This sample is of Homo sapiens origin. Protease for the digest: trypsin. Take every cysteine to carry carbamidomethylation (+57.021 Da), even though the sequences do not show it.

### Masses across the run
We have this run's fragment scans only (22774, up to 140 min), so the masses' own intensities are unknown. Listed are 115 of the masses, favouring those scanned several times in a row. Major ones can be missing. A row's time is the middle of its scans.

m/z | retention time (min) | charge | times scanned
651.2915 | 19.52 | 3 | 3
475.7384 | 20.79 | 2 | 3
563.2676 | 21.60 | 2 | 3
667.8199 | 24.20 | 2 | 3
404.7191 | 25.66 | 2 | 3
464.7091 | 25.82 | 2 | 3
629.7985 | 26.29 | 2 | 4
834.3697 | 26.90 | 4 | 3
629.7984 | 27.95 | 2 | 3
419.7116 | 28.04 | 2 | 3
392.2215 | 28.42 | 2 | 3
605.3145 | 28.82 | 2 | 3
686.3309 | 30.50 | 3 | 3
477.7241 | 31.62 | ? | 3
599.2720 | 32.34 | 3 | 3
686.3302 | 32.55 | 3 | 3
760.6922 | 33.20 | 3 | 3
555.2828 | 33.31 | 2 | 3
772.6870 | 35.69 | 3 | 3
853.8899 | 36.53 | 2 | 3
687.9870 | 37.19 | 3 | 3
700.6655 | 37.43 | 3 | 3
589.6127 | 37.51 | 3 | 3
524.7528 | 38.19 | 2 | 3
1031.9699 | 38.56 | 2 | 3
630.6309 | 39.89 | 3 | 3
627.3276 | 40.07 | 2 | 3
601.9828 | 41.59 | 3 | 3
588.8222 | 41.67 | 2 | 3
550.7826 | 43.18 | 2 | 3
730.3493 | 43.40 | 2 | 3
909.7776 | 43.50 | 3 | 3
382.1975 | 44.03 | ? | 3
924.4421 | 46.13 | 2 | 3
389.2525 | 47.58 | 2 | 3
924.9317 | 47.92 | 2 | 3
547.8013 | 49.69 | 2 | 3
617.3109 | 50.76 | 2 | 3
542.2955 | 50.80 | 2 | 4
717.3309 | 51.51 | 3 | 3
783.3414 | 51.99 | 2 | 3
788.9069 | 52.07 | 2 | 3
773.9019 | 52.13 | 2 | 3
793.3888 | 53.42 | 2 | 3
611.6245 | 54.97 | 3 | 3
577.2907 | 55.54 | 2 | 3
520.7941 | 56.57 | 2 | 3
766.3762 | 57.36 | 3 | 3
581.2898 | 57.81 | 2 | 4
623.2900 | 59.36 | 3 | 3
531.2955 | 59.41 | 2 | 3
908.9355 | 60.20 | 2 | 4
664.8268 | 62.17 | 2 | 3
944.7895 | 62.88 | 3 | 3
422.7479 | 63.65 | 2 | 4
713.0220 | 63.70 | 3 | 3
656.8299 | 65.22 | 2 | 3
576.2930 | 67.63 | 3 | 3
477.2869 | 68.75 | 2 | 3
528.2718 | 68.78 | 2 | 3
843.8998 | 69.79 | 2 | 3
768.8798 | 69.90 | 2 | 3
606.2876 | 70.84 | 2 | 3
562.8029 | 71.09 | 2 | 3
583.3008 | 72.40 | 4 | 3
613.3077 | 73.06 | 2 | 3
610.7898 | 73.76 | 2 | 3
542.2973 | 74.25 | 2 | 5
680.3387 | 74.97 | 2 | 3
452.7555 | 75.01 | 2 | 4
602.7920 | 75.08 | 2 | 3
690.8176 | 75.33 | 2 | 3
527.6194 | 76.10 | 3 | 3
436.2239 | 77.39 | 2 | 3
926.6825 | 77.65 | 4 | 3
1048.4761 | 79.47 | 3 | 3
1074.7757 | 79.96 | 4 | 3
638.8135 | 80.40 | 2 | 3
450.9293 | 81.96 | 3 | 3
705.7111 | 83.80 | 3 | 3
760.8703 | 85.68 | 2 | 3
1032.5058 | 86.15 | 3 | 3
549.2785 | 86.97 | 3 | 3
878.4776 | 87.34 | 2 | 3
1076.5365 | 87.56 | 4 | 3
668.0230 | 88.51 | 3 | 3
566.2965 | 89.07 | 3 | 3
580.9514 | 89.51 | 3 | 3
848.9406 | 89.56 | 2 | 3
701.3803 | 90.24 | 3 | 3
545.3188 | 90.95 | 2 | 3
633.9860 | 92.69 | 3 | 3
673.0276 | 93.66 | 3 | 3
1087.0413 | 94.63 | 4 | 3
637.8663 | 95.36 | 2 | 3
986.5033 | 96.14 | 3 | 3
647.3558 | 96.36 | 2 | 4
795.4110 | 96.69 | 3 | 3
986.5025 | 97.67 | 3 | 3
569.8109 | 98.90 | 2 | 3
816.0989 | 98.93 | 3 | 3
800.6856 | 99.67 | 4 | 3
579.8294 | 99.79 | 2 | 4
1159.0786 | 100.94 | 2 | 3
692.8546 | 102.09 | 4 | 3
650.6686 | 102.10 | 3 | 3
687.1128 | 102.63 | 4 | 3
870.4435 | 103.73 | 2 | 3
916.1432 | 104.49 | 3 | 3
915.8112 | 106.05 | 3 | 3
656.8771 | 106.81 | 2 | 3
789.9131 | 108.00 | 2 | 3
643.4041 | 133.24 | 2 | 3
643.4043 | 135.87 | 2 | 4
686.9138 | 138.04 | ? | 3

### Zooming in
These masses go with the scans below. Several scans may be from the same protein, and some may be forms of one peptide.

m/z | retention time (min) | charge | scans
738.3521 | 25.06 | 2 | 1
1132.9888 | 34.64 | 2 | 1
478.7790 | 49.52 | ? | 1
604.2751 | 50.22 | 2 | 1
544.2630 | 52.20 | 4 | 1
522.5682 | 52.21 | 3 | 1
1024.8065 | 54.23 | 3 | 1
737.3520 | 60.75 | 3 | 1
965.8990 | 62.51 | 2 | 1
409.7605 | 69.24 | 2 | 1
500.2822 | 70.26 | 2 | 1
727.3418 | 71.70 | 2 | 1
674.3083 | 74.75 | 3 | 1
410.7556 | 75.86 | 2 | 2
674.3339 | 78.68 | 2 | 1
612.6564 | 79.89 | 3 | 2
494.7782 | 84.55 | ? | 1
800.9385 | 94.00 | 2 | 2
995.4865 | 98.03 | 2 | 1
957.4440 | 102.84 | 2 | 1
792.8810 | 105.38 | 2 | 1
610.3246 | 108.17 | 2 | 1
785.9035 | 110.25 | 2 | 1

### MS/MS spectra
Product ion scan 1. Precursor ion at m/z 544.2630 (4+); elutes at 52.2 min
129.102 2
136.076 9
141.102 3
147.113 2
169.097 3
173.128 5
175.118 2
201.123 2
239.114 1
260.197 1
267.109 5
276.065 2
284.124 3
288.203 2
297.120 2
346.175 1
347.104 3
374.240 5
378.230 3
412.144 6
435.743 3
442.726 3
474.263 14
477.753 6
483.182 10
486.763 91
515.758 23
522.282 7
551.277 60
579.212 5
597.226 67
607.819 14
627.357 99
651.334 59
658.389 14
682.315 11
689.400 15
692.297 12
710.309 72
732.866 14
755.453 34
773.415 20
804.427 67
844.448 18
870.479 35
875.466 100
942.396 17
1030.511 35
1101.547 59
Ion assignments:
y_1 175.118
y_5 627.357
y_6 755.453
y_6²⁺ 378.230
y_7 870.479
y_7²⁺ 435.743
y_8 1030.511
y_8²⁺ 515.758
y_9 1101.547
y_9²⁺ 551.277
y_10²⁺ 607.819
y_11²⁺ 651.334
y_12²⁺ 732.866
b_2 267.109
b_4 483.182
b_5 597.226
b_6 710.309
b_5-H2O 579.212
b_6-H2O 692.297
b_8-H2O 942.396
a_2 239.114
a_6 682.315
internal SI-CO 173.128
internal SI 201.123
internal CD 276.065
internal ACD 347.104
immonium Y 136.076
Ranked matches:
- HESENLYSIACDKPQQVR	99%
Protein: Collagen alpha-2(VI) chain (COL6A2, P12110)

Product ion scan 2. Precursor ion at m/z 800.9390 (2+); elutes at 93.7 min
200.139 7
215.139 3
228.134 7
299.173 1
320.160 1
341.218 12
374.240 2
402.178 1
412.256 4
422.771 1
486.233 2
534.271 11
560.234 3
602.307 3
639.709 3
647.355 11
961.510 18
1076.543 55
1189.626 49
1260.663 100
Ion assignments:
y_4 374.240
y_5 534.271
y_6 647.355
y_9 961.510
y_10 1076.543
y_11 1189.626
y_12 1260.663
b_2 228.134
b_3 341.218
b_4 412.256
a_2 200.139
internal LCGA 402.178
Ranked matches:
- NLIAIDSQVLCGAVK	99%
Protein: Complement C3 (C3, P01024)

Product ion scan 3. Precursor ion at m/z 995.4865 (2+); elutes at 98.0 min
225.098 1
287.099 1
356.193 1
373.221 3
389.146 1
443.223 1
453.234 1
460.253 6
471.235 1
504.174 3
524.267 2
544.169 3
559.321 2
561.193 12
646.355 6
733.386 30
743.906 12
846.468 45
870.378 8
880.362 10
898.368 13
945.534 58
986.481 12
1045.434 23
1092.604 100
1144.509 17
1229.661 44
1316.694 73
Ion assignments:
y_3 373.221
y_4 460.253
y_5 559.321
y_6 646.355
y_7 733.386
y_8 846.468
y_9 945.534
y_10 1092.604
y_11 1229.661
y_12 1316.694
y_14²⁺ 743.906
b_3 389.146
b_4 504.174
b_5 561.193
b_8 898.368
b_9 1045.434
b_10 1144.509
y_3-NH3 356.193
y_4-NH3 443.223
b_5-NH3 544.169
b_8-H2O 880.362
a_8 870.378
prec-H2O²⁺ 986.481
internal SH 225.098
internal NDG 287.099
internal SHFV 471.235
Ranked matches:
- (pyro)-QYNDGLSHFVISSVSPTR	99%
Protein: Laminin subunit alpha-4 (LAMA4, Q16363)

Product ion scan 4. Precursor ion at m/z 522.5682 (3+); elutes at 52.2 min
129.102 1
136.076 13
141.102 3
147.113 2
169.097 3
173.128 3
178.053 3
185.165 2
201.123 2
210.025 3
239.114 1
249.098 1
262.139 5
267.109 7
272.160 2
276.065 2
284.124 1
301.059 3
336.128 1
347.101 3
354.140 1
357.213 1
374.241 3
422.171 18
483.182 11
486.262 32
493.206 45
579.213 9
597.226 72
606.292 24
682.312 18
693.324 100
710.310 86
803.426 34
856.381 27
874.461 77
Relative to scan 1, the neutral mass is about 608.34 Da lighter. Recurring here: that scan's b_2, b_4, b_5 and b_6. Moved by the same mass: that scan's y_6 to 147.113 (y_1 here), y_7 to 262.139 (y_2 here), y_8 to 422.171 (y_3 here), y_9 to 493.206 (y_4 here).
Ion assignments:
y_1 147.113
y_2 262.139
y_3 422.171
y_4 493.206
y_5 606.292
y_6 693.324
y_7 856.381
b_2 267.109
b_3 354.140
b_4 483.182
b_5 597.226
b_6 710.310
y_1-H2O 129.102
b_2-H2O 249.098
b_3-H2O 336.128
b_5-H2O 579.213
a_2 239.114
a_6 682.312
internal SI-CO 173.128
internal SI 201.123
internal SIA 272.160
internal CD 276.065
internal ACD 347.101
immonium Y 136.076
Ranked matches:
- HESENLYSIACDK	99%
Protein: Collagen alpha-2(VI) chain (COL6A2, P12110)

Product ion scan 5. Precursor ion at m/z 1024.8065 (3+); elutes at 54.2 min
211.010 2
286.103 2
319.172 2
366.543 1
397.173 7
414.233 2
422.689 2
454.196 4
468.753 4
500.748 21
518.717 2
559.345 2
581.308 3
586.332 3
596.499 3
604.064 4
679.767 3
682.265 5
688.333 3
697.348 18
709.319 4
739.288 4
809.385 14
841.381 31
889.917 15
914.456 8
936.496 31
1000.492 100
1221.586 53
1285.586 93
Ion assignments:
y_3 319.172
y_6 586.332
y_10 1000.492
y_10²⁺ 500.748
y_13 1285.586
y_17²⁺ 841.381
b_6 581.308
y_10-CH4SO 936.496
y_13-CH4SO 1221.586
y_17-CH4SO²⁺ 809.385
internal P(ox)GD 286.103
internal PP(ox)GE 397.173
Ranked matches:
- GPQGLQGQQGGAGPTGPP(ox)GEP(ox)GDP(ox)GPM(ox)GPIGSR	25%
- GPQGLQGQQGGAGPTGPP(ox)GEP(ox)GDP(ox)GP(ox)MGPIGSR	10%
The doubt is over which residue is modified.
Protein: Collagen alpha-2(V) chain (COL5A2, P05997), if the peptide is right

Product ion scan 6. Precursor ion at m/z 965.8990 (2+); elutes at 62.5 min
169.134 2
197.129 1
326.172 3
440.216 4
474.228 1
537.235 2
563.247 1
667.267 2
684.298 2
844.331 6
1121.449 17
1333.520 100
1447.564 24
Ion assignments:
y_4 537.235
y_5 684.298
y_6 844.331
y_8 1121.449
y_10 1333.520
y_10²⁺ 667.267
y_11 1447.564
internal PV-CO 169.134
internal PV 197.129
internal PVE 326.172
internal PVEN 440.216
Ranked matches:
- ASPVENPDNYCFCTEK	90%
Protein: Platelet glycoprotein 4 (CD36, P16671)

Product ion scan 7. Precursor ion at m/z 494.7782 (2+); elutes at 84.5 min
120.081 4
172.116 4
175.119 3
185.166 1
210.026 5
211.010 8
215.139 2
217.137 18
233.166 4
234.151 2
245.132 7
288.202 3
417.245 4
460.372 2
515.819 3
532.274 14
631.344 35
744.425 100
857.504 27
Ion assignments:
y_1 175.119
y_2 288.202
y_3 417.245
y_4 532.274
y_5 631.344
y_6 744.425
y_7 857.504
b_2 245.132
a_2 217.137
Ranked matches:
- MLLVDELR	99%
Protein: ADP-ribosylation factor 4 (ARF4, P18085)

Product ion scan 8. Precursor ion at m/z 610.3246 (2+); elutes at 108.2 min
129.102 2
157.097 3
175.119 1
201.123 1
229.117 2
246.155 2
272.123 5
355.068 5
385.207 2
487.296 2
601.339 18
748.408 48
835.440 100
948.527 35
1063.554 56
Ion assignments:
y_1 175.119
y_7 835.440
y_8 948.527
y_9 1063.554
b_1 157.097
b_2 272.123
b_3 385.207
a_1 129.102
internal DI-CO 201.123
internal DI 229.117
Ranked matches:
- (carb)-LDIMKTATQR	40%
Protein: Zinc finger protein 234 (ZNF234, Q14588), if the peptide is right

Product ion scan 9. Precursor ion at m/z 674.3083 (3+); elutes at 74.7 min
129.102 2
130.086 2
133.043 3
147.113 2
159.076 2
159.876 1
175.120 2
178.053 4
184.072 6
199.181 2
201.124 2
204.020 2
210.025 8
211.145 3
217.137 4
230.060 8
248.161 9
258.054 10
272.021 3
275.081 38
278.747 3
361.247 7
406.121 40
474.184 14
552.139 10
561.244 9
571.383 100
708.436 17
Ion assignments:
y_1 147.113
y_2 248.161
y_3 361.247
y_5 571.383
y_6 708.436
b_2 275.081
b_3 406.121
y_1-H2O 129.102
y_1-NH3 130.086
b_2-NH3 258.054
a_1 133.043
internal GT 159.076
internal PL 211.145
Ranked matches:
- CNMIN(deam)GTDGDSFHPLITK	90%
Protein: Lysosome membrane protein 2 (SCARB2, Q14108)

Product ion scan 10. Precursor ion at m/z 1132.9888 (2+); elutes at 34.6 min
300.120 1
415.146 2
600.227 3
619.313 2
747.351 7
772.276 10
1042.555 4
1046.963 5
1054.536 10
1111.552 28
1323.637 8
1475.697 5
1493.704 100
Ion assignments:
y_6 619.313
y_11 1054.536
y_12 1111.552
y_14 1323.637
y_16 1493.704
y_16²⁺ 747.351
y_22²⁺ 1046.963
b_8 772.276
y_16-H2O 1475.697
internal P(ox)GE 300.120
internal DP(ox)GE 415.146
internal P(ox)GEDGQ 600.227
Ranked matches:
- GDP(ox)GEDGQP(ox)GPDGPP(ox)GPAGTTGQR	35%
Protein: Collagen alpha-2(V) chain (COL5A2, P05997), if the peptide is right

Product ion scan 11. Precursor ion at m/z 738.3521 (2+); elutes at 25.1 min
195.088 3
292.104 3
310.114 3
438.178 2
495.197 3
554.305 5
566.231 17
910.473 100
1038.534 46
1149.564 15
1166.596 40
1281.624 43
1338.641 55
Ion assignments:
y_9 1038.534
y_11 1166.596
y_12 1281.624
y_13 1338.641
b_2 195.088
b_3 310.114
b_5 438.178
b_6 495.197
y_11-NH3 1149.564
b_3-H2O 292.104
Ranked matches:
- HGDAGGIVPQYSM(ox)K	50%
- HGDAGGIVP(ox)QYSMK	30%
The doubt is over which residue is modified.
Protein: Integrin alpha-9 (ITGA9, Q13797), if the peptide is right

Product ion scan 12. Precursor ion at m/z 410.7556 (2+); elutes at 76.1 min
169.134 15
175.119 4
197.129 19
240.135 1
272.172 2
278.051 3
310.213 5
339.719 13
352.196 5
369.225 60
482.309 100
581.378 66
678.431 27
Ion assignments:
y_1 175.119
y_2 272.172
y_3 369.225
y_4 482.309
y_6 678.431
y_6²⁺ 339.719
y_3-NH3 352.196
internal VP-CO 169.134
internal VP 197.129
internal VPL 310.213
Ranked matches:
- AAVPLPPR	55%
- LPQLPPR	25%
- AAPVLPPR	20%
Protein: Methyl-CpG-binding domain protein 6 (MBD6, Q96DN6), if the peptide is right

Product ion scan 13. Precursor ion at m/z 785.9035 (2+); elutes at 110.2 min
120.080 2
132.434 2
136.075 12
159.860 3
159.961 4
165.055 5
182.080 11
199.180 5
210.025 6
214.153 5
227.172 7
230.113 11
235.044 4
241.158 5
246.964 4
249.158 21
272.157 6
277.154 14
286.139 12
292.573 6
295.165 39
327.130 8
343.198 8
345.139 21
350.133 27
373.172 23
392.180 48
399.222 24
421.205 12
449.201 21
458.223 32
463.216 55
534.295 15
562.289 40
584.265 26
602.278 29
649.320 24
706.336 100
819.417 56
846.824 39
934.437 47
Ion assignments:
y_1 182.080
y_2 295.165
b_2 277.154
b_3 392.180
b_4 463.216
b_5 562.289
b_6 649.320
b_7 706.336
b_8 819.417
b_9 934.437
a_2 249.158
internal II-CO 199.180
internal II 227.172
internal TQ 230.113
internal DAV 286.139
internal DTQ-H2O 327.130
internal TQI 343.198
internal DTQ 345.139
internal YDA 350.133
internal DAVS 373.172
internal YDAV 449.201
internal IDTQ 458.223
immonium Y 136.075
Ranked matches:
- IYDAVSGIDTQIIY	99%
Protein: Laminin subunit alpha-4 (LAMA4, Q16363)

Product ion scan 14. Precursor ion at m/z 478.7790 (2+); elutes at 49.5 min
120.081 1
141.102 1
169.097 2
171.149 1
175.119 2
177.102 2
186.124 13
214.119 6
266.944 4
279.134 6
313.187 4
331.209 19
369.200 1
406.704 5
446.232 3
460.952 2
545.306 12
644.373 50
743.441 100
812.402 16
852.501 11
Ion assignments:
y_1 175.119
y_3 331.209
y_4 446.232
y_5 545.306
y_6 644.373
y_7 743.441
b_2 214.119
b_3 313.187
a_2 186.124
Ranked matches:
- NVVVVDGVR	99%
Protein: Trifunctional enzyme subunit beta, mitochondrial (HADHB, P55084)

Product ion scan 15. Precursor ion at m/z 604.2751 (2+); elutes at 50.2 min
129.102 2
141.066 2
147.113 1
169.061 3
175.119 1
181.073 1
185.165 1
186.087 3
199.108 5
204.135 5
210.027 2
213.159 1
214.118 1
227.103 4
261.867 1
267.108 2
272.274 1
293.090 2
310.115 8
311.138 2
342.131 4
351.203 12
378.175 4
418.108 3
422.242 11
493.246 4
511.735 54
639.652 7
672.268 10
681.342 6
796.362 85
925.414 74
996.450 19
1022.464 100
Ion assignments:
y_1 147.113
y_2 204.135
y_3 351.203
y_4 422.242
y_6 681.342
y_7 796.362
y_8 925.414
y_9 1022.464
y_9²⁺ 511.735
b_2 186.087
y_1-H2O 129.102
b_2-NH3 169.061
internal PE-CO 199.108
internal PE 227.103
internal PED 342.131
internal PEDCVA 672.268
Ranked matches:
- ANPEDCVAFGK	99%
Protein: Microsomal glutathione S-transferase 1 (MGST1, P10620)

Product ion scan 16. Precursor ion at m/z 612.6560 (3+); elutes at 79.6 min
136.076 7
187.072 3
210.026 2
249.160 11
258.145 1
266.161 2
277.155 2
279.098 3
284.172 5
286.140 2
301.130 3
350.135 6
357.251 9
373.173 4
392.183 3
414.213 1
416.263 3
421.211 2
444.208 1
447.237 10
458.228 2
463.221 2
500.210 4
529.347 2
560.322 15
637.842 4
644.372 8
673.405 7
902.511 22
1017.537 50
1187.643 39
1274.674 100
Compared with scan 13, this peptide measures about 265.15 Da heavier. Shared peaks include scan 13's b_2, b_3 and b_4. Shifted by that mass: scan 13's y_1 to 447.237 (y_3 here), y_2 to 560.322 (y_4 here).
Ion assignments:
y_2 284.172
y_3 447.237
y_4 560.322
y_5 673.405
y_7 902.511
y_8 1017.537
y_10 1187.643
y_11 1274.674
y_11²⁺ 637.842
b_2 277.155
b_3 392.183
b_4 463.221
y_2-H2O 266.161
a_2 249.160
internal DA 187.072
internal AVS 258.145
internal YD 279.098
internal DAV 286.140
internal YH 301.130
internal YDA 350.135
internal DAVS 373.173
internal IYH 414.213
internal IDTQ 458.228
immonium Y 136.076
Ranked matches:
- IYDAVSGIDTQIIYHK	99%
Protein: Laminin subunit alpha-4 (LAMA4, Q16363)

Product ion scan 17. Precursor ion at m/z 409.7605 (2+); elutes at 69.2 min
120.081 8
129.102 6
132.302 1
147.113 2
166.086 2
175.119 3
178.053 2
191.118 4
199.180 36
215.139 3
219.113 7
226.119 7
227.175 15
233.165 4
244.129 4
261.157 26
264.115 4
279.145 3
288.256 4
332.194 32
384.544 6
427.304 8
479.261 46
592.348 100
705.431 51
Ion assignments:
y_1 147.113
y_2 261.157
y_3 332.194
y_4 479.261
y_5 592.348
y_6 705.431
b_2 227.175
y_1-H2O 129.102
y_2-NH3 244.129
a_2 199.180
internal FA-CO 191.118
internal FA 219.113
immonium F 120.081
Ranked matches:
- LLLFANK	98%
Protein: ADP-ribosylation factor 4 (ARF4, P18085) (or a close relative)

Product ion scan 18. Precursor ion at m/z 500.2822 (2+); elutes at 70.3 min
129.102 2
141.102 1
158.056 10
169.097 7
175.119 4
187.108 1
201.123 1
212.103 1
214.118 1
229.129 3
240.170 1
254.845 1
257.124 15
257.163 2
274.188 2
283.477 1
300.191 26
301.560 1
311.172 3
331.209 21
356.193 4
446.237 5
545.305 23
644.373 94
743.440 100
Compared with scan 14, this peptide measures about 43.01 Da heavier. Shared peaks include that scan's y_1, y_3, y_4, y_5, y_6 and y_7. Moved by the same mass: scan 14's b_2 to 257.124, b_3 to 356.193.
Ion assignments:
y_1 175.119
y_2 274.188
y_3 331.209
y_4 446.237
y_5 545.305
y_6 644.373
y_7 743.440
b_1 158.056
b_2 257.124
b_3 356.193
y_2-NH3 257.163
a_2 229.129
Ranked matches:
- (carb)-NVVVVDGVR	90%
Protein: Trifunctional enzyme subunit beta, mitochondrial (HADHB, P55084)

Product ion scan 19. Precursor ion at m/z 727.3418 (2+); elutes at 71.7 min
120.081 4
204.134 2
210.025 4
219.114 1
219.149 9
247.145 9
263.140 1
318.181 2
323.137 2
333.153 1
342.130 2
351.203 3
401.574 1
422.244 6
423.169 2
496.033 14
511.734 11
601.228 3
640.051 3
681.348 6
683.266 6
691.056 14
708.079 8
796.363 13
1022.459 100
Compared with scan 15, the neutral mass is about 246.13 Da heavier. Recurring here: that scan's y_2, y_3, y_4, y_7, y_9 and y_9²⁺.
Ion assignments:
y_2 204.134
y_3 351.203
y_4 422.244
y_7 796.363
y_9 1022.459
y_9²⁺ 511.734
b_2 247.145
b_3 318.181
a_2 219.149
internal FA 219.114
internal PED 342.130
internal PEDCV 601.228
immonium F 120.081
Ranked matches:
- VFANPEDCVAFGK	99%
Protein: Microsomal glutathione S-transferase 1 (MGST1, P10620)

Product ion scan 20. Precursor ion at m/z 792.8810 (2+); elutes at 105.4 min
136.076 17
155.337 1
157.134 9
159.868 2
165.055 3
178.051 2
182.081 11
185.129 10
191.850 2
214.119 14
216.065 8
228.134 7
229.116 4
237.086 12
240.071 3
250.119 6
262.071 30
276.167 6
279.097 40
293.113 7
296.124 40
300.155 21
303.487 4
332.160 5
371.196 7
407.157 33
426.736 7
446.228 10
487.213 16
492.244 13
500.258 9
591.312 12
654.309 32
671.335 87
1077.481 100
Ion assignments:
y_1 182.081
y_2 296.124
b_2 185.129
b_3 300.155
b_4 371.196
b_7 671.335
b_10 1077.481
y_2-NH3 279.097
b_7-NH3 654.309
a_2 157.134
internal NV 214.119
internal NI 228.134
internal LD 229.116
internal YE 293.113
internal YEN 407.157
immonium Y 136.076
Ranked matches:
- ALDASNVYENIVNY	99%
Protein: Laminin subunit alpha-4 (LAMA4, Q16363)

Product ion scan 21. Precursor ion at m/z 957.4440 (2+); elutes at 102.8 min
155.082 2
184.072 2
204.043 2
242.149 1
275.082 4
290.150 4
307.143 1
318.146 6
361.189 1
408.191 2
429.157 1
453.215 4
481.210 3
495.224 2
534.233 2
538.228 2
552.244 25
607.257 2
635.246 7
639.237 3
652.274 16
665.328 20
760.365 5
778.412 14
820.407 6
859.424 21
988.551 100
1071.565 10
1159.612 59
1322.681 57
Ion assignments:
y_2 307.143
y_3 408.191
y_4 495.224
y_5 552.244
y_6 665.328
y_7 778.412
y_9 988.551
y_11 1159.612
y_12 1322.681
y_15²⁺ 820.407
b_1 204.043
b_2 275.082
b_4 429.157
y_5-H2O 534.233
internal PG 155.082
internal PGY 318.146
internal PGYY 481.210
internal PGYYG 538.228
internal PGYYGN 652.274
Ranked matches:
- (carb)-CAPGYYGNPLLIGSTCK	90%
Protein: Laminin subunit alpha-4 (LAMA4, Q16363)

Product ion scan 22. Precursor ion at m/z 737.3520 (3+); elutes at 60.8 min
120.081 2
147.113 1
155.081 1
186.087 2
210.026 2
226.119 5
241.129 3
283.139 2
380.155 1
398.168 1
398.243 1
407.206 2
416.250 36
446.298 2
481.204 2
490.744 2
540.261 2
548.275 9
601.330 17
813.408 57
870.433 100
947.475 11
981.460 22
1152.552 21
Ion assignments:
y_1 147.113
y_4 416.250
y_6 601.330
y_8 813.408
y_8²⁺ 407.206
y_9 870.433
y_11²⁺ 548.275
y_4-H2O 398.243
y_10-NH3 981.460
y_10-H2O²⁺ 490.744
internal GP 155.081
internal QG 186.087
internal PQ 226.119
internal GPQ 283.139
internal ENGP 398.168
immonium F 120.081
Ranked matches:
- GENGPTGAVGFAGPQGPDGQP(ox)GVK	40%
Protein: Collagen alpha-2(V) chain (COL5A2, P05997), if the peptide is right

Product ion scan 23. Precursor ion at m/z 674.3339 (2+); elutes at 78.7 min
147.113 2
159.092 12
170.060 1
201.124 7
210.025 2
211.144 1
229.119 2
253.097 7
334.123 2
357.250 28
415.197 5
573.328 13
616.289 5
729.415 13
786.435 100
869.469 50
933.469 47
Ion assignments:
y_1 147.113
y_3 357.250
y_5 573.328
y_7 729.415
y_8 786.435
y_9 933.469
b_2 229.119
b_3 415.197
y_9-CH4SO 869.469
a_2 201.124
internal PL 211.144
internal WM(ox) 334.123
immonium W 159.092
Ranked matches:
- DIWM(ox)GGVSEPLK	99%
Protein: Myeloperoxidase (MPO, P05164)

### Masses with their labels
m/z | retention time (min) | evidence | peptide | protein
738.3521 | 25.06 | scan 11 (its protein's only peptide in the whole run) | HGDAGGIVPQYSM(ox)K (uncertain) | ITGA9, if the peptide is right (rests on one peptide)
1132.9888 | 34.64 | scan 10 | GDP(ox)GEDGQP(ox)GPDGPP(ox)GPAGTTGQR (only a guess) | COL5A2, if the peptide is right
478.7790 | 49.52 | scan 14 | NVVVVDGVR | HADHB
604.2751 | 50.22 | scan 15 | ANPEDCVAFGK | MGST1
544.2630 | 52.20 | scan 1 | HESENLYSIACDKPQQVR | COL6A2
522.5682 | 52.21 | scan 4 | HESENLYSIACDK | COL6A2
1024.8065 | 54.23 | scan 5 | GPQGLQGQQGGAGPTGPP(ox)GEP(ox)GDP(ox)GPM(ox)GPIGSR (only a guess) | COL5A2, if the peptide is right
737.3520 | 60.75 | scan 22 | GENGPTGAVGFAGPQGPDGQP(ox)GVK (only a guess) | COL5A2, if the peptide is right
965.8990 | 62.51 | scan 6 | ASPVENPDNYCFCTEK | CD36
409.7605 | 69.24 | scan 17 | LLLFANK | ARF4 (or a close relative)
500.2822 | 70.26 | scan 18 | (carb)-NVVVVDGVR | HADHB
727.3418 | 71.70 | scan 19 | VFANPEDCVAFGK | MGST1
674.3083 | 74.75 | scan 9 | CNMIN(deam)GTDGDSFHPLITK | SCARB2
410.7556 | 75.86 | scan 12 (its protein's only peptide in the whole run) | AAVPLPPR (uncertain) | MBD6, if the peptide is right (rests on one peptide)
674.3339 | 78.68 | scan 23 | DIWM(ox)GGVSEPLK | MPO
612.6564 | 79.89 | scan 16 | IYDAVSGIDTQIIYHK | LAMA4
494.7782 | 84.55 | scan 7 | MLLVDELR | ARF4
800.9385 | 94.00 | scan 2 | NLIAIDSQVLCGAVK | C3
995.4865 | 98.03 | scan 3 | (pyro)-QYNDGLSHFVISSVSPTR | LAMA4
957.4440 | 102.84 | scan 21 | (carb)-CAPGYYGNPLLIGSTCK | LAMA4
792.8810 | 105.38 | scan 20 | ALDASNVYENIVNY | LAMA4
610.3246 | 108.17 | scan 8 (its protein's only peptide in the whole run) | (carb)-LDIMKTATQR (only a guess) | ZNF234, if the peptide is right (rests on one peptide)
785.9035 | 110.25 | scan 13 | IYDAVSGIDTQIIY | LAMA4

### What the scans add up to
- Scans 1 and 4: 2 peptides of Collagen alpha-2(VI) chain (COL6A2, P12110). These scans cover residues 767-784 of its 1019 residues.
- Scans 3, 13, 16, 20 and 21: 5 peptides of Laminin subunit alpha-4 (LAMA4, Q16363). These scans cover residues 169-185, 620-633, 651-666 and 1306-1323 of its 1823 residues.
- Scans 7 and 17: 2 peptides of ADP-ribosylation factor 4 (ARF4, P18085). These scans cover residues 110-117 and 121-127 of its 180 residues. 1 of the peptides could also come from a close relative.
- Scans 15 and 19: 2 peptides of Microsomal glutathione S-transferase 1 (MGST1, P10620). These scans cover residues 43-55 of its 155 residues.